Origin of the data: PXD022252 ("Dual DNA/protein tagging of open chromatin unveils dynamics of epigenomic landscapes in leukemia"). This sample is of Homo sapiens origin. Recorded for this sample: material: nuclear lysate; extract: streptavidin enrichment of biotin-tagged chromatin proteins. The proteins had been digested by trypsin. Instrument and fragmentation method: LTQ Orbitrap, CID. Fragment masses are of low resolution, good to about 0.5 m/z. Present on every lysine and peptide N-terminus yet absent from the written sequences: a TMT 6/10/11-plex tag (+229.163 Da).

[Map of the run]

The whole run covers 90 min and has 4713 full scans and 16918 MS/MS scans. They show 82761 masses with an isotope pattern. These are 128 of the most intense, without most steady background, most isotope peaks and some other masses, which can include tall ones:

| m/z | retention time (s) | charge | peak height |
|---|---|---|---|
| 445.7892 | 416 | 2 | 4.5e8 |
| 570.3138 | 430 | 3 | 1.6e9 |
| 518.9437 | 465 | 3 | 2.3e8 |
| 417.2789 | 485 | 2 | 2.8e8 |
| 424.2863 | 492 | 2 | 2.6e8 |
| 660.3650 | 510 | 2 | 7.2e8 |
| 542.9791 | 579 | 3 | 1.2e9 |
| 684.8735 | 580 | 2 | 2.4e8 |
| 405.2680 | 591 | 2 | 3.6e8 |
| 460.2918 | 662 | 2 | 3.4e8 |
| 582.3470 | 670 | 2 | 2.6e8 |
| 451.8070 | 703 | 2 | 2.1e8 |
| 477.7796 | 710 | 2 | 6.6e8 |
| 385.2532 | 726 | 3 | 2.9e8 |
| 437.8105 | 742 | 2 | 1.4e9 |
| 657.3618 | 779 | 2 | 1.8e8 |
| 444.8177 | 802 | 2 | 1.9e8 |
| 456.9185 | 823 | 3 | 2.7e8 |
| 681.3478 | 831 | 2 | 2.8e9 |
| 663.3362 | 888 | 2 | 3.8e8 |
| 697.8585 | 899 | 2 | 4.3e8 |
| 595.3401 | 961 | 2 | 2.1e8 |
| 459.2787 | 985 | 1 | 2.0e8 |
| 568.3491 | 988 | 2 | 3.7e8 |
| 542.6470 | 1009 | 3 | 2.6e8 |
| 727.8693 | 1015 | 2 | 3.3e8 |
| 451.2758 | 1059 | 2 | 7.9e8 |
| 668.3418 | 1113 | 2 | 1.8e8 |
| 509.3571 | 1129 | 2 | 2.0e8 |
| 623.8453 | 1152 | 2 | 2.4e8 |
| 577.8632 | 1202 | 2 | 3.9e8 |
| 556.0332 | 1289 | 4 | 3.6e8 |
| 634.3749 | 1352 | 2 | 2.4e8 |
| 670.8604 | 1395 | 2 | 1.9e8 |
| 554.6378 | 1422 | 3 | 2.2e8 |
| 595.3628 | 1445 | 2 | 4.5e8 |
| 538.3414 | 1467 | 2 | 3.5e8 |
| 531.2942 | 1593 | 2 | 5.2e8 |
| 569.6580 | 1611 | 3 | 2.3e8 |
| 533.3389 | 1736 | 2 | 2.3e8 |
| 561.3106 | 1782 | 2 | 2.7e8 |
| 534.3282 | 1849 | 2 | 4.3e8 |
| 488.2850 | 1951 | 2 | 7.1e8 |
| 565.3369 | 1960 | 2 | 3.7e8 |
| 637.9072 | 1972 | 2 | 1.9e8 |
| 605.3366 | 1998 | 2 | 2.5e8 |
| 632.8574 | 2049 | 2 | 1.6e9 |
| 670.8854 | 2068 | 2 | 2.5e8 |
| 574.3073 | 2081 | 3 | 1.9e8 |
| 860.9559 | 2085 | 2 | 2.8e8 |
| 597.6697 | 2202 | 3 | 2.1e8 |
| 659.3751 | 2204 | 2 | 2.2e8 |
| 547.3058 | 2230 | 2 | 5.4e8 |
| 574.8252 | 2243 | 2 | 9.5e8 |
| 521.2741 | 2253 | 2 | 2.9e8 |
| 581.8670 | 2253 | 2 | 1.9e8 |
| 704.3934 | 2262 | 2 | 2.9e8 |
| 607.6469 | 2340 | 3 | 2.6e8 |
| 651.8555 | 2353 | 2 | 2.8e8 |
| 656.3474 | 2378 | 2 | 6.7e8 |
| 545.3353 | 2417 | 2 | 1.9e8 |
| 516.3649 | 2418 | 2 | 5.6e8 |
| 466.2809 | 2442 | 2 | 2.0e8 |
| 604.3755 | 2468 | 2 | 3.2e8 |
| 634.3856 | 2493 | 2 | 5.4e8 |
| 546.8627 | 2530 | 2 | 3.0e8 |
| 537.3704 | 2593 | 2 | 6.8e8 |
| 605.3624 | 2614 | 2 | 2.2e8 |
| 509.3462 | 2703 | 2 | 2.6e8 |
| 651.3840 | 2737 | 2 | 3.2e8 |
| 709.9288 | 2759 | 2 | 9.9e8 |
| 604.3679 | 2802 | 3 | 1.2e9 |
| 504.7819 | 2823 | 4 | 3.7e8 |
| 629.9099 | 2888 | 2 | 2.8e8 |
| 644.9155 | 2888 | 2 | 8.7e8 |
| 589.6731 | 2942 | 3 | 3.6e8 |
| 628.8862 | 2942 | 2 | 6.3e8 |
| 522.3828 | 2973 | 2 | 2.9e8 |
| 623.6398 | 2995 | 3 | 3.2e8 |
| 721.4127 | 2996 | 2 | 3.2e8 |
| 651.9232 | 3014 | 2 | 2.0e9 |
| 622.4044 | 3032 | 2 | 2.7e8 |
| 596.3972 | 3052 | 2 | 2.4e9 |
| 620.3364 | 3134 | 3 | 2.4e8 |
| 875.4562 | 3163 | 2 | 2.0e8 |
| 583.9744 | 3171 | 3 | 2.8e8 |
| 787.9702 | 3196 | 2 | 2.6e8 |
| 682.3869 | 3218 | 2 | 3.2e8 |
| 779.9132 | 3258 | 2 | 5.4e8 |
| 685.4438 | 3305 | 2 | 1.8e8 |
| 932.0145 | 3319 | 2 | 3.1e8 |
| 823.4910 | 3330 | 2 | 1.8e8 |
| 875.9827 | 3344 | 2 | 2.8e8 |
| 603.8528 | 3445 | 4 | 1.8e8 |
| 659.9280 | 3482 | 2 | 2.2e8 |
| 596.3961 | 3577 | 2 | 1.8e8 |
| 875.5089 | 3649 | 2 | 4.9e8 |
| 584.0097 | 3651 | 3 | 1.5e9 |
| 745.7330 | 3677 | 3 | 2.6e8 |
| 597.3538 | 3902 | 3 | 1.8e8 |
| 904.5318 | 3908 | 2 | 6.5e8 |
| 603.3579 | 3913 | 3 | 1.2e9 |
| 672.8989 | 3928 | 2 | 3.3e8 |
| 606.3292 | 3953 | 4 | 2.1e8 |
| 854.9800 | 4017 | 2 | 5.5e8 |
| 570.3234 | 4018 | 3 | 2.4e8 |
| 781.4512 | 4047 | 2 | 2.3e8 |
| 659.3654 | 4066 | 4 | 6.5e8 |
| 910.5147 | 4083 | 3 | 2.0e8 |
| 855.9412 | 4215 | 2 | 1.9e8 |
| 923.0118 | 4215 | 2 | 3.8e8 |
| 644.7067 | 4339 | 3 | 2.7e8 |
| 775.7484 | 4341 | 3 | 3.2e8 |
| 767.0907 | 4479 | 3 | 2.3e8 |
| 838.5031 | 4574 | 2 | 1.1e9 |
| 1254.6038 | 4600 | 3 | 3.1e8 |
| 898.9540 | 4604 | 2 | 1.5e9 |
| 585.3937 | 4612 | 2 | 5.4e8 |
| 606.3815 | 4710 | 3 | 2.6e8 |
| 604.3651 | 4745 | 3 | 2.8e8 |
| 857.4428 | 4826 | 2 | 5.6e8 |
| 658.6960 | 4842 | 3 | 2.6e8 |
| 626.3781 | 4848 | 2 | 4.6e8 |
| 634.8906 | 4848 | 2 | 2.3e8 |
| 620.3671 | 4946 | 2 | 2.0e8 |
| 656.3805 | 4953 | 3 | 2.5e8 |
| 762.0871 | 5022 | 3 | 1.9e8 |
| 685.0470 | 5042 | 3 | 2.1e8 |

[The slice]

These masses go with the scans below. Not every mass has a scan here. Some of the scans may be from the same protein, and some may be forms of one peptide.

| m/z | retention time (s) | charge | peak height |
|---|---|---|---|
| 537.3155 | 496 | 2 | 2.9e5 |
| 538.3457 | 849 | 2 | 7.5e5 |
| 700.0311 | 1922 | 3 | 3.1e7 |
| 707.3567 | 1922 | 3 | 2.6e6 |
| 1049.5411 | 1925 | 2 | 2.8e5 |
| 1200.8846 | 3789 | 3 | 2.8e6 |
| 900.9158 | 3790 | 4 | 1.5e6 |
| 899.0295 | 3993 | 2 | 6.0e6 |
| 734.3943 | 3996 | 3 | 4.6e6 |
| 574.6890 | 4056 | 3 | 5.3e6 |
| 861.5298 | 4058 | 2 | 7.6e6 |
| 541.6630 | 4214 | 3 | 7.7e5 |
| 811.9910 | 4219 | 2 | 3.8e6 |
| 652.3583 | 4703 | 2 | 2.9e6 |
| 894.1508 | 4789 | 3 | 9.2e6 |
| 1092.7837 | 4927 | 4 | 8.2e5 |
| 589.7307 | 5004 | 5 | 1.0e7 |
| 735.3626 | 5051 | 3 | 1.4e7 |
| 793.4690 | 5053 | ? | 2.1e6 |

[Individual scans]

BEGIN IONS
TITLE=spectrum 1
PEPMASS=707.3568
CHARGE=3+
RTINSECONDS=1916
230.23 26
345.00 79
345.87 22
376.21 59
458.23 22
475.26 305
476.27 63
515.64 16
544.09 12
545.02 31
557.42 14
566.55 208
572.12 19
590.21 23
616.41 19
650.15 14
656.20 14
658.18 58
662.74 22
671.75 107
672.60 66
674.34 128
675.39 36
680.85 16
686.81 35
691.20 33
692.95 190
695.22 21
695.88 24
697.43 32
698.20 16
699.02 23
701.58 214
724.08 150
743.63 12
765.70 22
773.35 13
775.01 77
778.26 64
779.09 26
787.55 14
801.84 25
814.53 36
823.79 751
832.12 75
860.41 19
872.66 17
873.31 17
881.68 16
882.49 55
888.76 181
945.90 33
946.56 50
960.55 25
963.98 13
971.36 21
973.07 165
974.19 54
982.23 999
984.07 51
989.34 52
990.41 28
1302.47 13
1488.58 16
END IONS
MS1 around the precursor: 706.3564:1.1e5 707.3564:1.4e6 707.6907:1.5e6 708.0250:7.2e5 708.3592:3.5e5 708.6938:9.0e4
Candidates, best first: {"DLSEVSETTESTDVK with a sodium ion in place of a proton (+21.982 Da) (unlocalised)": "probable, 90%"}
Source protein: N-alpha-acetyltransferase 10 (NAA10, P41227)
Matched peaks: y1 376.21; y2 475.26; y3 590.21; y4 691.20; y5 778.26; y8 2+ 566.55; y11 2+ 724.08; y14 2+ 888.76; b1 345.00; b3 545.02; b5 773.35; b7 989.34; b10 2+ 671.75; b12 2+ 765.70; b13 2+ 823.79; b7-H2O 971.36; b10-H2O 2+ 662.74; b4 or y10 2+ 674.34; parent-H2O 3+ 701.58; y2 13C 476.27; y5 13C 779.09; b7 13C 990.41

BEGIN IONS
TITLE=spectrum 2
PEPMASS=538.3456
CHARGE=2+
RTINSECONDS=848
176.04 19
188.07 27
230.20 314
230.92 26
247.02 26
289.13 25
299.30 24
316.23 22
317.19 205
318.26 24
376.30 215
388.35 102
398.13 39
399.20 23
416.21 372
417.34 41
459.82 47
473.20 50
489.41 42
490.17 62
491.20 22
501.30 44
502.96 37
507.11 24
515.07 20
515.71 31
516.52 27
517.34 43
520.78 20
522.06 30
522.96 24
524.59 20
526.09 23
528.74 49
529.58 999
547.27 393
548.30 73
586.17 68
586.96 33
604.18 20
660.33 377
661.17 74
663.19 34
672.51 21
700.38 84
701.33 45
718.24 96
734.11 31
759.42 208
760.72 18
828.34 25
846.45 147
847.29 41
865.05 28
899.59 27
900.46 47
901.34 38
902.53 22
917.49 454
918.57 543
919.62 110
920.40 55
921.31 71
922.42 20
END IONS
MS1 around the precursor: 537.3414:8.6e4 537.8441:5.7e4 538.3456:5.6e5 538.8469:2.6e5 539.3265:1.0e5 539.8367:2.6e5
Candidates, best first: unknown

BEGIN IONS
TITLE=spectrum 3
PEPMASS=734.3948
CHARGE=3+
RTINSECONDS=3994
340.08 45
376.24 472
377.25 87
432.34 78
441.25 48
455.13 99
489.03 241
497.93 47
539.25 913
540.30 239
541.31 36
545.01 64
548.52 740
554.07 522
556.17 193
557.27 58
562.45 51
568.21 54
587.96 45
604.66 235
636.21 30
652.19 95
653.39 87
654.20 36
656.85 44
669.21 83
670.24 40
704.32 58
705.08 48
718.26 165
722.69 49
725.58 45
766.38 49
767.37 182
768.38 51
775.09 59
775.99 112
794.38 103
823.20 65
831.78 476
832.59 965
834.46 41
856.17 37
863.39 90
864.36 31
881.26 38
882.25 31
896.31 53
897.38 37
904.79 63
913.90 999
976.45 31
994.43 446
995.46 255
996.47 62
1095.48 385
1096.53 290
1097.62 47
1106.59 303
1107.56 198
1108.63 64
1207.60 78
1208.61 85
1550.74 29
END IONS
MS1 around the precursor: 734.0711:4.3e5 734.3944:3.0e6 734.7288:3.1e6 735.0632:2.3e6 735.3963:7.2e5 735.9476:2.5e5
Candidates, best first: {"YGGESASITPLEDLYK": "confident, 99%"}
Source protein: Rab GDP dissociation inhibitor beta (GDI2, P50395)
Matched peaks: y1 376.24; y2 539.25; y4 767.37; y7 1106.59; y7 2+ 554.07; y8 1207.60; y8 2+ 604.66; y10 2+ 704.32; b4 636.21; b6 794.38; b7 881.26; b8 994.43; b8 2+ 497.93; b9 1095.48; b9 2+ 548.52; b12 2+ 718.26; b14 2+ 831.78; b15 2+ 913.90; b7-H2O 863.39; b8-H2O 976.45; y1 13C 377.25; y2 13C 540.30; y4 13C 768.38; b7-H2O 13C 864.36; b8 13C 995.46; b9 13C 1096.53; y7 13C 1107.56

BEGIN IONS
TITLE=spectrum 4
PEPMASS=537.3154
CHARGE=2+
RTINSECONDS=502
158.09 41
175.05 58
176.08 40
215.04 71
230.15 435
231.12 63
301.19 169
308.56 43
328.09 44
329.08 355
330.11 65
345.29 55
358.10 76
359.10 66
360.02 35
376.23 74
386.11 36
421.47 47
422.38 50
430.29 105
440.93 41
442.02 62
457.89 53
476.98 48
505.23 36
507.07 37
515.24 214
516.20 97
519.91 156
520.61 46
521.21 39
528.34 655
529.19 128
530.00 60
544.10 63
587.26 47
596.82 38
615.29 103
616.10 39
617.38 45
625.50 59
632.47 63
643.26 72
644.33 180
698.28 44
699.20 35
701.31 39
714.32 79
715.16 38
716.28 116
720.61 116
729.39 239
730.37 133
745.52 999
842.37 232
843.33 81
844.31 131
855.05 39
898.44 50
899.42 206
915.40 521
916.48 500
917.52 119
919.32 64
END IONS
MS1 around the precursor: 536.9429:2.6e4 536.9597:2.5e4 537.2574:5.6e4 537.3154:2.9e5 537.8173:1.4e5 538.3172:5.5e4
Candidates, best first: {"VTGGANLGR": "confident, 99%"}
Source protein: Small ribosomal subunit protein eS4, X isoform (RPS4X, P62701)
Matched peaks: y1 175.05; y3 345.29; y4 2+ 230.15; y6 587.26; y7 644.33; y8 745.52; b1 329.08; b2 430.29; b5 615.29; b6 729.39; b7 842.37; b8 899.42; y1-NH3 158.09; y2-NH3 215.04; a1 301.19; parent-H2O 2+ 528.34; b5 13C 616.10; b6 13C 730.37; b7 13C 843.33

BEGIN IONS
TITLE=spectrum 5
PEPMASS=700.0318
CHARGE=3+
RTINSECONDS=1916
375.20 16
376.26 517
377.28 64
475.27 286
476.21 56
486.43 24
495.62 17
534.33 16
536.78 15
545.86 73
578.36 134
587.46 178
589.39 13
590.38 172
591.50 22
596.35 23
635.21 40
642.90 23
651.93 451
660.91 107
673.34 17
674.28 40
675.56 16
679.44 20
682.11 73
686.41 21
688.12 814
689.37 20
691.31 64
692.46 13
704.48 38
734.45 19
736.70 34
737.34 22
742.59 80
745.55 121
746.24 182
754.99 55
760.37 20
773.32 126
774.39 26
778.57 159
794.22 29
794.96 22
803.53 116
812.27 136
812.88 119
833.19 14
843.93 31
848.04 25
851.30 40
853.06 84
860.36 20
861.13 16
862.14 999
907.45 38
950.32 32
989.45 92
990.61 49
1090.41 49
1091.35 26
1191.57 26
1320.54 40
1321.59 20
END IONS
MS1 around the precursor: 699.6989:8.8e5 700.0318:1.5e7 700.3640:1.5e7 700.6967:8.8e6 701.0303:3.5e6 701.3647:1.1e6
Against scan 1, this peptide measures about 21.97 Da lighter. Recurring here: scan 1's b5, b7, y1, y2, y3, y4 and y5. Shifted by that mass, divided by the ion's charge: that scan's b10 2+ to 660.91, b12 2+ to 754.99, b13 2+ to 812.88.
Candidates, best first: {"DLSEVSETTESTDVK": "confident, 99%"}
Source protein: N-alpha-acetyltransferase 10 (NAA10, P41227)
Matched peaks: y1 376.26; y2 475.27; y3 590.38; y4 691.31; y5 778.57; y6 907.45; b4 674.28; b5 773.32; b7 989.45; b8 1090.41; b8 2+ 545.86; b9 1191.57; b9 2+ 596.35; b10 1320.54; b10 2+ 660.91; b12 2+ 754.99; b13 2+ 812.88; b14 2+ 862.14; b9-H2O 2+ 587.46; b10-H2O 2+ 651.93; b13-H2O 2+ 803.53; b14-H2O 2+ 853.06; b12-H2O 2+ or b12-NH3 2+ 746.24; y1 13C 377.28; y2 13C 476.21; y3 13C 591.50; y4 13C 692.46; b5 13C 774.39; b7 13C 990.61; b8 13C 1091.35; b10 13C 1321.59

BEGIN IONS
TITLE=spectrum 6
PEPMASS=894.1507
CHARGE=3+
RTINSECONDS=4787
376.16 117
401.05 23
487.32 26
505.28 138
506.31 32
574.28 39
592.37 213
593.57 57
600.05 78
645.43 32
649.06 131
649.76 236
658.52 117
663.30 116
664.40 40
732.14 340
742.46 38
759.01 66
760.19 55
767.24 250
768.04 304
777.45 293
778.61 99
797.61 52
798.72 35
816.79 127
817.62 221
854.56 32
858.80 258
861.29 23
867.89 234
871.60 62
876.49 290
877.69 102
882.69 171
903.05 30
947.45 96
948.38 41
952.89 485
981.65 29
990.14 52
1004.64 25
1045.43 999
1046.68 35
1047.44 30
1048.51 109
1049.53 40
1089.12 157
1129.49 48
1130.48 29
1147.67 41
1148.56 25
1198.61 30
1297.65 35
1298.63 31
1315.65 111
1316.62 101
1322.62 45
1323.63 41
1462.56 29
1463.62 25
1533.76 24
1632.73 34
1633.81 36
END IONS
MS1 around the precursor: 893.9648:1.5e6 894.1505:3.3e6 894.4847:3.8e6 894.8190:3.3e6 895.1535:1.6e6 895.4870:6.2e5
Candidates, best first: {"IQSALEEESVFAVTAVNASEK": "confident, 99%"}
Source protein: Nuclear pore complex protein Nup107 (NUP107, P57740)
Matched peaks: y1 376.16; y2 505.28; y3 592.37; y4 663.30; y5 777.45; y6 876.49; y7 947.45; y8 1048.51; y9 1147.67; b5 742.46; b6 871.60; b8 1129.49; b10 1315.65; b10 2+ 658.52; b11 2+ 732.14; b12 1533.76; b13 1632.73; b13 2+ 816.79; b14 2+ 867.89; b15 2+ 903.05; b16 2+ 952.89; b18 2+ 1045.43; y2-H2O 487.32; y4-H2O 645.43; b9-H2O 1198.61; b10-H2O 1297.65; b10-H2O 2+ or b10-NH3 2+ 649.76; b12 2+ or y13-H2O 2+ 767.24; y2 13C 506.31; y3 13C 593.57; y4 13C 664.40; y5 13C 778.61; y6 13C 877.69; y7 13C 948.38; y8 13C 1049.53; b8 13C 1130.48; y9 13C 1148.56; b10 13C 1316.62; b13 13C 1633.81

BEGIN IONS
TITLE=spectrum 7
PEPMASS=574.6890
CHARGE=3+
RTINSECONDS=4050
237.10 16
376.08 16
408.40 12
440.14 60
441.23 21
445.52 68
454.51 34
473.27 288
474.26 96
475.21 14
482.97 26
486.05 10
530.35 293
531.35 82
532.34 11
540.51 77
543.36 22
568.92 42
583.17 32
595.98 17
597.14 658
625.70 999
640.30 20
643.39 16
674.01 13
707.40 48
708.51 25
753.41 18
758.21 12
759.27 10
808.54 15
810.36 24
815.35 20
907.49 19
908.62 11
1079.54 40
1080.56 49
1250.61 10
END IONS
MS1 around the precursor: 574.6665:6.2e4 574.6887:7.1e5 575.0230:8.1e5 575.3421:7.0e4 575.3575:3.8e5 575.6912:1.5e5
Candidates, best first: {"PLPGITVGDIGPK": "confident, 99%"}
Source protein: Peroxisomal acyl-coenzyme A oxidase 1 (ACOX1, Q15067)
Matched peaks: y2 473.27; y3 530.35; y4 643.39; b2 440.14; b5 707.40; b6 808.54; b7 907.49; b7 2+ 454.51; b8 2+ 482.97; b9 1079.54; b9 2+ 540.51; b10 2+ 597.14; b11 2+ 625.70; parent-H2O 3+ 568.92; b2 13C 441.23; y2 13C 474.26; y3 13C 531.35; b5 13C 708.51; b7 13C 908.62

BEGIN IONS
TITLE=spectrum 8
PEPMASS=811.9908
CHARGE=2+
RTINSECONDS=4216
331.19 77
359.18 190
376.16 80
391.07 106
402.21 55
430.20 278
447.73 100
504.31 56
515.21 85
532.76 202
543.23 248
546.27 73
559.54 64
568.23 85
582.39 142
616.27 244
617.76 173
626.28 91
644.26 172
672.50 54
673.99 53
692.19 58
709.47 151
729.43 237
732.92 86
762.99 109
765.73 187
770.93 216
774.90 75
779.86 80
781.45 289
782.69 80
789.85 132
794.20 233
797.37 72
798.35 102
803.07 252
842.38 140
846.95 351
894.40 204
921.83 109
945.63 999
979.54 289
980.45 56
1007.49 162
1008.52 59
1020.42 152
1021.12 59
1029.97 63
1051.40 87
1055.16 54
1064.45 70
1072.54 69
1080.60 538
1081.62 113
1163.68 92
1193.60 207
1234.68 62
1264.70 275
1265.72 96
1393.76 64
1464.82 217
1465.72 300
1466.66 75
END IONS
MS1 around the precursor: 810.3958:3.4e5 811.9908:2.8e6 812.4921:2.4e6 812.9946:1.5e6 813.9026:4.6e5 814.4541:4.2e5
Candidates, best first: {"EAITHLLGVALTR": "confident, 99%"}
Source protein: Condensin complex subunit 1 (NCAPD2, Q15021)
Matched peaks: y6 616.27; y7 729.43; y8 842.38; y9 979.54; y10 1080.60; y11 1193.60; y12 1264.70; b1 359.18; b2 430.20; b3 543.23; b4 644.26; b5 781.45; b6 894.40; b6 2+ 447.73; b7 1007.49; b7 2+ 504.31; b8 1064.45; b8 2+ 532.76; b9 1163.68; b9 2+ 582.39; b10 1234.68; b10 2+ 617.76; b4-H2O 626.28; a1 331.19; a2 402.21; a3 515.21; parent-H2O 2+ 803.07; y9 13C 980.45; b7 13C 1008.52; y10 13C 1081.62; y12 13C 1265.72

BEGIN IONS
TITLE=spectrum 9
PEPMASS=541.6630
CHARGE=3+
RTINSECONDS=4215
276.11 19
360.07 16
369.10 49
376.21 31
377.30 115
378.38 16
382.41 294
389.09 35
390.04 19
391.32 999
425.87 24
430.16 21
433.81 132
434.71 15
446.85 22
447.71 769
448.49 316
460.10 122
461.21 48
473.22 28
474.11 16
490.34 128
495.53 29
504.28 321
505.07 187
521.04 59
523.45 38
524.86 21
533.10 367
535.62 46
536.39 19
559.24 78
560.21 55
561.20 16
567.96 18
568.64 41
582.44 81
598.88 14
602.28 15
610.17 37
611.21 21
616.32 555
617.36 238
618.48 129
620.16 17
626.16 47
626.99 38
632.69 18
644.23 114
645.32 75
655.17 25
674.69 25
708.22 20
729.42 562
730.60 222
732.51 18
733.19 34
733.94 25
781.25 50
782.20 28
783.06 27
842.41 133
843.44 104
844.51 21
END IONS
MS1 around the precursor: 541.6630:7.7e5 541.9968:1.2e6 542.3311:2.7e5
The same neutral mass as scan 8, at another charge and at about the same time. Shared peaks include scan 8's b5, b6 2+, b7 2+, b8 2+, b9 2+, y6, y7 and y8.
Candidates, best first: {"EAITHLLGVALTR": "confident, 99%"}
Source protein: Condensin complex subunit 1 (NCAPD2, Q15021)
Matched peaks: y3 389.09; y4 460.10; y5 559.24; y6 616.32; y7 729.42; y8 842.41; y9 2+ 490.34; b2 430.16; b4 644.23; b5 781.25; b5 2+ 391.32; b6 2+ 447.71; b7 2+ 504.28; b8 2+ 533.10; b9 2+ 582.44; y4 13C 461.21; y6 13C 617.36; y7 13C 730.60; b5 13C 782.20

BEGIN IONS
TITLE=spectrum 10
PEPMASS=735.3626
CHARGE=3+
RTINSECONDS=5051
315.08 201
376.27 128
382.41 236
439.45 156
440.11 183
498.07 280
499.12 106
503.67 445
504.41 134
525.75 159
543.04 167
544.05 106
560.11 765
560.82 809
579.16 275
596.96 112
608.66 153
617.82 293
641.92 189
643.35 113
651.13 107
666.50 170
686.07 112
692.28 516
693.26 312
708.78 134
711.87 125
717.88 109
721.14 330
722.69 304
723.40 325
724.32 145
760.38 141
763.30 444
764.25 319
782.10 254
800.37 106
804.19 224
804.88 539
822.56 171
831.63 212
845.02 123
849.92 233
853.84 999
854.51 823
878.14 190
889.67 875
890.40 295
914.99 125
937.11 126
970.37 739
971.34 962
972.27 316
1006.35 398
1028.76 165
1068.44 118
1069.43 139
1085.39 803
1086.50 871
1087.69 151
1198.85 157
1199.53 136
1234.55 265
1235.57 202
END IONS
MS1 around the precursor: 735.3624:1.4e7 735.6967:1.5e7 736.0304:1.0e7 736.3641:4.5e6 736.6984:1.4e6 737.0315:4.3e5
Candidates, best first: {"DSFLADQLDPIYVAYNM": "confident, 99%"}
Source protein: Disco-interacting protein 2 homolog B (DIP2B, Q9P265)
Matched peaks: y4 498.07; y6 760.38; y8 970.37; y9 1085.39; b3 579.16; b4 692.28; b5 763.30; b7 1006.35; b8 2+ 560.11; b9 1234.55; b9 2+ 617.82; b10 2+ 666.50; b11 2+ 722.69; b12 2+ 804.88; b13 2+ 853.84; b14 2+ 889.67; b15 2+ 971.34; b9-H2O 2+ 608.66; b13-H2O 2+ 845.02; y4 13C 499.12; b9 13C 1235.57

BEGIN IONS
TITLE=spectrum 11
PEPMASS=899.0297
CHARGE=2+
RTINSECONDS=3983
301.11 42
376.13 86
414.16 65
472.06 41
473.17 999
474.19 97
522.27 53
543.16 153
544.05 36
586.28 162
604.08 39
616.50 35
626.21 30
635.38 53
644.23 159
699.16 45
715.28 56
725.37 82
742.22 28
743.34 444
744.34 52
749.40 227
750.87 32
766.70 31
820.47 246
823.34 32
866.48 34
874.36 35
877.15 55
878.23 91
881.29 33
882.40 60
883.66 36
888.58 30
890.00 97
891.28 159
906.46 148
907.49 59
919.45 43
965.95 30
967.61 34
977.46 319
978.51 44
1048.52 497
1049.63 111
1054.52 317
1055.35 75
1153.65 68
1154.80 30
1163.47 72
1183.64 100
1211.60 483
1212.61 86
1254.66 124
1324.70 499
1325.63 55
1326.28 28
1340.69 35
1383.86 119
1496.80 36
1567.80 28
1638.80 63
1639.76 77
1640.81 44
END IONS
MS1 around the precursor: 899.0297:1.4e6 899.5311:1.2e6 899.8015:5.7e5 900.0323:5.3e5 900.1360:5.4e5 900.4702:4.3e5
Candidates, best first: {"AIETVYAAYLPK": "confident, 99%"}
Source protein: DNA mismatch repair protein Mlh1 (MLH1, P40692)
Matched peaks: y1 376.13; y2 473.17; y3 586.28; y4 749.40; y5 820.47; y6 891.28; y7 1054.52; y8 1153.65; y9 1254.66; y10 1383.86; y11 1496.80; b1 301.11; b2 414.16; b3 543.16; b4 644.23; b5 743.34; b6 906.46; b7 977.46; b8 1048.52; b9 1211.60; b10 1324.70; y6-NH3 874.36; b4-H2O 626.21; b5-H2O 725.37; a5 715.28; a9 1183.64; parent-H2O 2+ 890.00; y2 13C 474.19; b3 13C 544.05; b5 13C 744.34; b6 13C 907.49; b7 13C 978.51; b8 13C 1049.63; y7 13C 1055.35; y8 13C 1154.80; b9 13C 1212.61; b10 13C 1325.63

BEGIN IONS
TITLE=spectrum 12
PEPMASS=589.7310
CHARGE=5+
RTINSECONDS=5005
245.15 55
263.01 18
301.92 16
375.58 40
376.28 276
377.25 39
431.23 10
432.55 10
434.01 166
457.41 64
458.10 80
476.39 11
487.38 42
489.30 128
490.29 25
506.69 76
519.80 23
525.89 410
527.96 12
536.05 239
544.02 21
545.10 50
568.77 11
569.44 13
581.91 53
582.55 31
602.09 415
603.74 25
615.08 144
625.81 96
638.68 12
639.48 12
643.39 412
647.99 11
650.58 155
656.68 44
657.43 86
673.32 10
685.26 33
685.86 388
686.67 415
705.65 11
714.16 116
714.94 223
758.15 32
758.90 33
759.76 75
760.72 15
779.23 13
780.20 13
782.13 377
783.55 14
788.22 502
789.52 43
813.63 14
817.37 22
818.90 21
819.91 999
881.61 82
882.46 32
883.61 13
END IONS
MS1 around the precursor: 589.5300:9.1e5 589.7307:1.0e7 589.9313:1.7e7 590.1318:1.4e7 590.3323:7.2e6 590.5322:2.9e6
Candidates, best first: {"GSRPLLSFDPAFDELPHYALLK": "confident, 99%"}
Source protein: Ribosome biogenesis protein BRX1 homolog (BRIX1, Q8TDN6)
Matched peaks: y1 376.28; y2 489.30; y2 2+ 245.15; y6 2+ 487.38; y7 2+ 536.05; y11 2+ 788.22; y11 3+ 525.89; b10 2+ 650.58; b11 2+ 685.86; b14 2+ 881.61; b19 3+ 782.13; b9 2+ or y3 602.09; y1 13C 377.25; y2 13C 490.29

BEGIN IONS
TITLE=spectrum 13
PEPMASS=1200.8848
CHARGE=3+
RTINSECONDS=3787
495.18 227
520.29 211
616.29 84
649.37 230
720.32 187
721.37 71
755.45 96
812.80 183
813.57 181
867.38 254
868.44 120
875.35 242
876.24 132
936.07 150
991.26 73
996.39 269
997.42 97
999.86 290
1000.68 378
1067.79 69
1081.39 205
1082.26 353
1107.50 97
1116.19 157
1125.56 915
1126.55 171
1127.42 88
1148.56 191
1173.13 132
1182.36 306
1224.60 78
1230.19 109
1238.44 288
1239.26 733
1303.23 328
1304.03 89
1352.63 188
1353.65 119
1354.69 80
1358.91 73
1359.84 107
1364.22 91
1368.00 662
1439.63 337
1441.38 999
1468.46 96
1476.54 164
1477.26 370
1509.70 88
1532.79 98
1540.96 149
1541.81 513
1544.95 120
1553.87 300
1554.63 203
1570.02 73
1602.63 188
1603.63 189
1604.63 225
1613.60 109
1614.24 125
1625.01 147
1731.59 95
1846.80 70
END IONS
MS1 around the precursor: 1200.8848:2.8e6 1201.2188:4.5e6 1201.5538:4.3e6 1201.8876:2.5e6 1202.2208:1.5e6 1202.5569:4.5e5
Candidates, best first: {"QHPPADSSVTMEDMNEYSNIEEFAEGSK": "confident, 99%"}
Source protein: Heterogeneous nuclear ribonucleoprotein D-like (HNRNPDL, O14979)
Matched peaks: y3 520.29; y4 649.37; y5 720.32; y6 867.38; y7 996.39; y8 1125.56; y10 1352.63; y11 1439.63; y12 1602.63; y26 2+ 1553.87; b2 495.18; b6 875.35; b9 1148.56; b12 1509.70; b12 2+ 755.45; b13 2+ 812.80; b16 2+ 999.86; b17 2+ 1081.39; b19 2+ 1182.36; b21 2+ 1303.23; b22 2+ 1368.00; b23 2+ 1441.38; b24 2+ 1476.54; b25 2+ 1540.96; b26 2+ 1570.02; y8-H2O 1107.50; b19-H2O 2+ 1173.13; b20 2+ or y9 1238.44; b27-NH3 2+ or b27-H2O 2+ 1604.63; y5 13C 721.37; y6 13C 868.44; b6 13C 876.24; y7 13C 997.42; y8 13C 1126.55; y10 13C 1353.65; y12 13C 1603.63

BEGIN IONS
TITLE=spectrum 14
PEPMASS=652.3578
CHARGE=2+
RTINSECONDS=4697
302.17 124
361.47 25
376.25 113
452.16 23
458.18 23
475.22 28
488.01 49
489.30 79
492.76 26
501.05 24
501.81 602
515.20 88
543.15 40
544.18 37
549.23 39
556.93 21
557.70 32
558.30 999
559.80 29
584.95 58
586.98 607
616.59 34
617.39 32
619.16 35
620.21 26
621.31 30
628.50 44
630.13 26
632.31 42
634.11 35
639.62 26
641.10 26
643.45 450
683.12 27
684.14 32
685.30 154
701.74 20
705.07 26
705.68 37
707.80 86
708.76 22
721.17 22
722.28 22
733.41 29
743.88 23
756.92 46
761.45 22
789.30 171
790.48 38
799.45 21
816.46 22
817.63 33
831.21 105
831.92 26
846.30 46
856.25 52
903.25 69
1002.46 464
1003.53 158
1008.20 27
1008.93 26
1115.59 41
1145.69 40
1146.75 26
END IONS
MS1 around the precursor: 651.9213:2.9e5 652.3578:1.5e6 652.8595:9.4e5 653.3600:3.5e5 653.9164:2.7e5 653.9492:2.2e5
Candidates, best first: {"EEMGIGGVLGL": "confident, 99%"}
Source protein: ATP-citrate synthase (ACLY, P53396)
Matched peaks: y3 302.17; y5 458.18; y6 515.20; y8 685.30; y9 816.46; b2 488.01; b3 619.16; b5 789.30; b6 846.30; b7 903.25; b8 1002.46; b9 1115.59; parent-H2O 2+ 643.45; b5 13C 790.48; b8 13C 1003.53

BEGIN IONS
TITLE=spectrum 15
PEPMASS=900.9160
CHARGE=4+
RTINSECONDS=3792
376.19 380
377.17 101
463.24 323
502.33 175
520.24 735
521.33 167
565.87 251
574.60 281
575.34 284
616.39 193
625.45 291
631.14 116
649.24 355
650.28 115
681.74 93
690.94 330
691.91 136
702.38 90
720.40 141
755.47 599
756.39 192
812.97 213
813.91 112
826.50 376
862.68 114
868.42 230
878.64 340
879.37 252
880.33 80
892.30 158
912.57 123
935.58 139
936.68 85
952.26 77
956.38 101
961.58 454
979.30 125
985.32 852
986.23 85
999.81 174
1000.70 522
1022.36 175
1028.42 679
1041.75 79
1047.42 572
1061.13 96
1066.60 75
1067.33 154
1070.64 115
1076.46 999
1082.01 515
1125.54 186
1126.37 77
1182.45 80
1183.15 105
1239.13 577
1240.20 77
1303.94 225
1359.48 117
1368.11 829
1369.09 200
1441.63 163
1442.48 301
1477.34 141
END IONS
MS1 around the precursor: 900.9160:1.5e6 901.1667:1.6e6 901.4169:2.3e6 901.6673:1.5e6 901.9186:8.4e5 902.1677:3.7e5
Same neutral mass as scan 13, at another charge and at about the same time. The peaks in common include that scan's b12 2+, b13 2+, b16 2+, b19 2+, y3, y4 and y8.
Candidates, best first: {"QHPPADSSVTMEDMNEYSNIEEFAEGSK": "confident, 99%"}
Source protein: Heterogeneous nuclear ribonucleoprotein D-like (HNRNPDL, O14979)
Matched peaks: y1 376.19; y2 463.24; y3 520.24; y4 649.24; y8 1125.54; b10 2+ 625.45; b11 2+ 690.94; b12 2+ 755.47; b13 2+ 812.97; b14 2+ 878.64; b15 2+ 935.58; b16 2+ 999.81; b19 2+ 1182.45; y3-H2O 502.33; y5-H2O 702.38; y5 or y11 2+ 720.40; y1 13C 377.17; y3 13C 521.33; y4 13C 650.28; y8 13C 1126.37

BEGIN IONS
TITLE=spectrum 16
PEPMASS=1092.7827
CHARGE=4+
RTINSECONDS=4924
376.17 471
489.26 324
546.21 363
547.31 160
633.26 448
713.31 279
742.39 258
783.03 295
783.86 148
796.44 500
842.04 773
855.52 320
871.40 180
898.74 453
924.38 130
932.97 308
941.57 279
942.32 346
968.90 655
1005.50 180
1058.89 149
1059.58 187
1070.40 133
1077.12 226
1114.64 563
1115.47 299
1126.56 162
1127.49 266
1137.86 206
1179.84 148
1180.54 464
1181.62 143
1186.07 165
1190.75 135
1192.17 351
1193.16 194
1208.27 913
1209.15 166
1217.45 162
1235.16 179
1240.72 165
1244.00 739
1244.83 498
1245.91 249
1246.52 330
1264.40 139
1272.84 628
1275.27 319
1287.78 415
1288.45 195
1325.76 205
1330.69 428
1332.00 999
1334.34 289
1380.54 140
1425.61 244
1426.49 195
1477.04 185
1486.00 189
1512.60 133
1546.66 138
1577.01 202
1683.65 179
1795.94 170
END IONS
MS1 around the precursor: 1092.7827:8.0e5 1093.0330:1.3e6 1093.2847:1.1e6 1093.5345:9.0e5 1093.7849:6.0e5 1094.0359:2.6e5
Candidates, best first: {"VGSVAVEDQPDVSAVLSAYNQQGDPTMYEEYYSGLK": "confident, 99%"}
Source protein: Transcription initiation factor TFIID subunit 5 (TAF5, Q15542)
Matched peaks: y1 376.17; y2 489.26; y3 546.21; y4 633.26; y5 796.44; y8 1217.45; y9 1380.54; y12 2+ 855.52; y15 2+ 1005.50; y17 2+ 1126.56; y18 2+ 1208.27; b6 742.39; b7 871.40; b9 1114.64; b12 1425.61; b13 1512.60; b15 2+ 842.04; b16 1795.94; b19 2+ 1058.89; b21 2+ 1180.54; b23 2+ 1272.84; y7-H2O 1070.40; y14 2+ or y6-H2O 941.57; b22 2+ or y19 2+ 1244.00; y3 13C 547.31; b9 13C 1115.47; b12 13C 1426.49

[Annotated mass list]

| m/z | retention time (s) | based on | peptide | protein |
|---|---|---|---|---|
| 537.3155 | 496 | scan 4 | VTGGANLGR | RPS4X |
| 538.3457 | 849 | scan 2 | unlabelled | - |
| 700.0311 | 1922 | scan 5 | DLSEVSETTESTDVK | NAA10 |
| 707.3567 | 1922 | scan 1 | DLSEVSETTESTDVK with a sodium ion in place of a proton (+21.982 Da); the site is not settled | NAA10 |
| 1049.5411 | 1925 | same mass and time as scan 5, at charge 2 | DLSEVSETTESTDVK | NAA10 |
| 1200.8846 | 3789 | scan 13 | QHPPADSSVTMEDMNEYSNIEEFAEGSK | HNRNPDL |
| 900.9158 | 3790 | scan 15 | QHPPADSSVTMEDMNEYSNIEEFAEGSK | HNRNPDL |
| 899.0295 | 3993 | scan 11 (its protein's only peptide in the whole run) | AIETVYAAYLPK | MLH1 (rests on one peptide) |
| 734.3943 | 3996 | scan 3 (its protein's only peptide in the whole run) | YGGESASITPLEDLYK | GDI2 (rests on one peptide) |
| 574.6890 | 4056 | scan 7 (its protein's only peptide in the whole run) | PLPGITVGDIGPK | ACOX1 (rests on one peptide) |
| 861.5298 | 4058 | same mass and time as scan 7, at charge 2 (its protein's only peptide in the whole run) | PLPGITVGDIGPK | ACOX1 (rests on one peptide) |
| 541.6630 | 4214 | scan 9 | EAITHLLGVALTR | NCAPD2 |
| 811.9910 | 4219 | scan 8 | EAITHLLGVALTR | NCAPD2 |
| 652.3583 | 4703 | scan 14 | EEMGIGGVLGL | ACLY |
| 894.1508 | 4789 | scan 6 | IQSALEEESVFAVTAVNASEK | NUP107 |
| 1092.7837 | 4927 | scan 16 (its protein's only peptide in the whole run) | VGSVAVEDQPDVSAVLSAYNQQGDPTMYEEYYSGLK | TAF5 (rests on one peptide) |
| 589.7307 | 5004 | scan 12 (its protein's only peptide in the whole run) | GSRPLLSFDPAFDELPHYALLK | BRIX1 (rests on one peptide) |
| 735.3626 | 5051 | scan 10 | DSFLADQLDPIYVAYNM | DIP2B |
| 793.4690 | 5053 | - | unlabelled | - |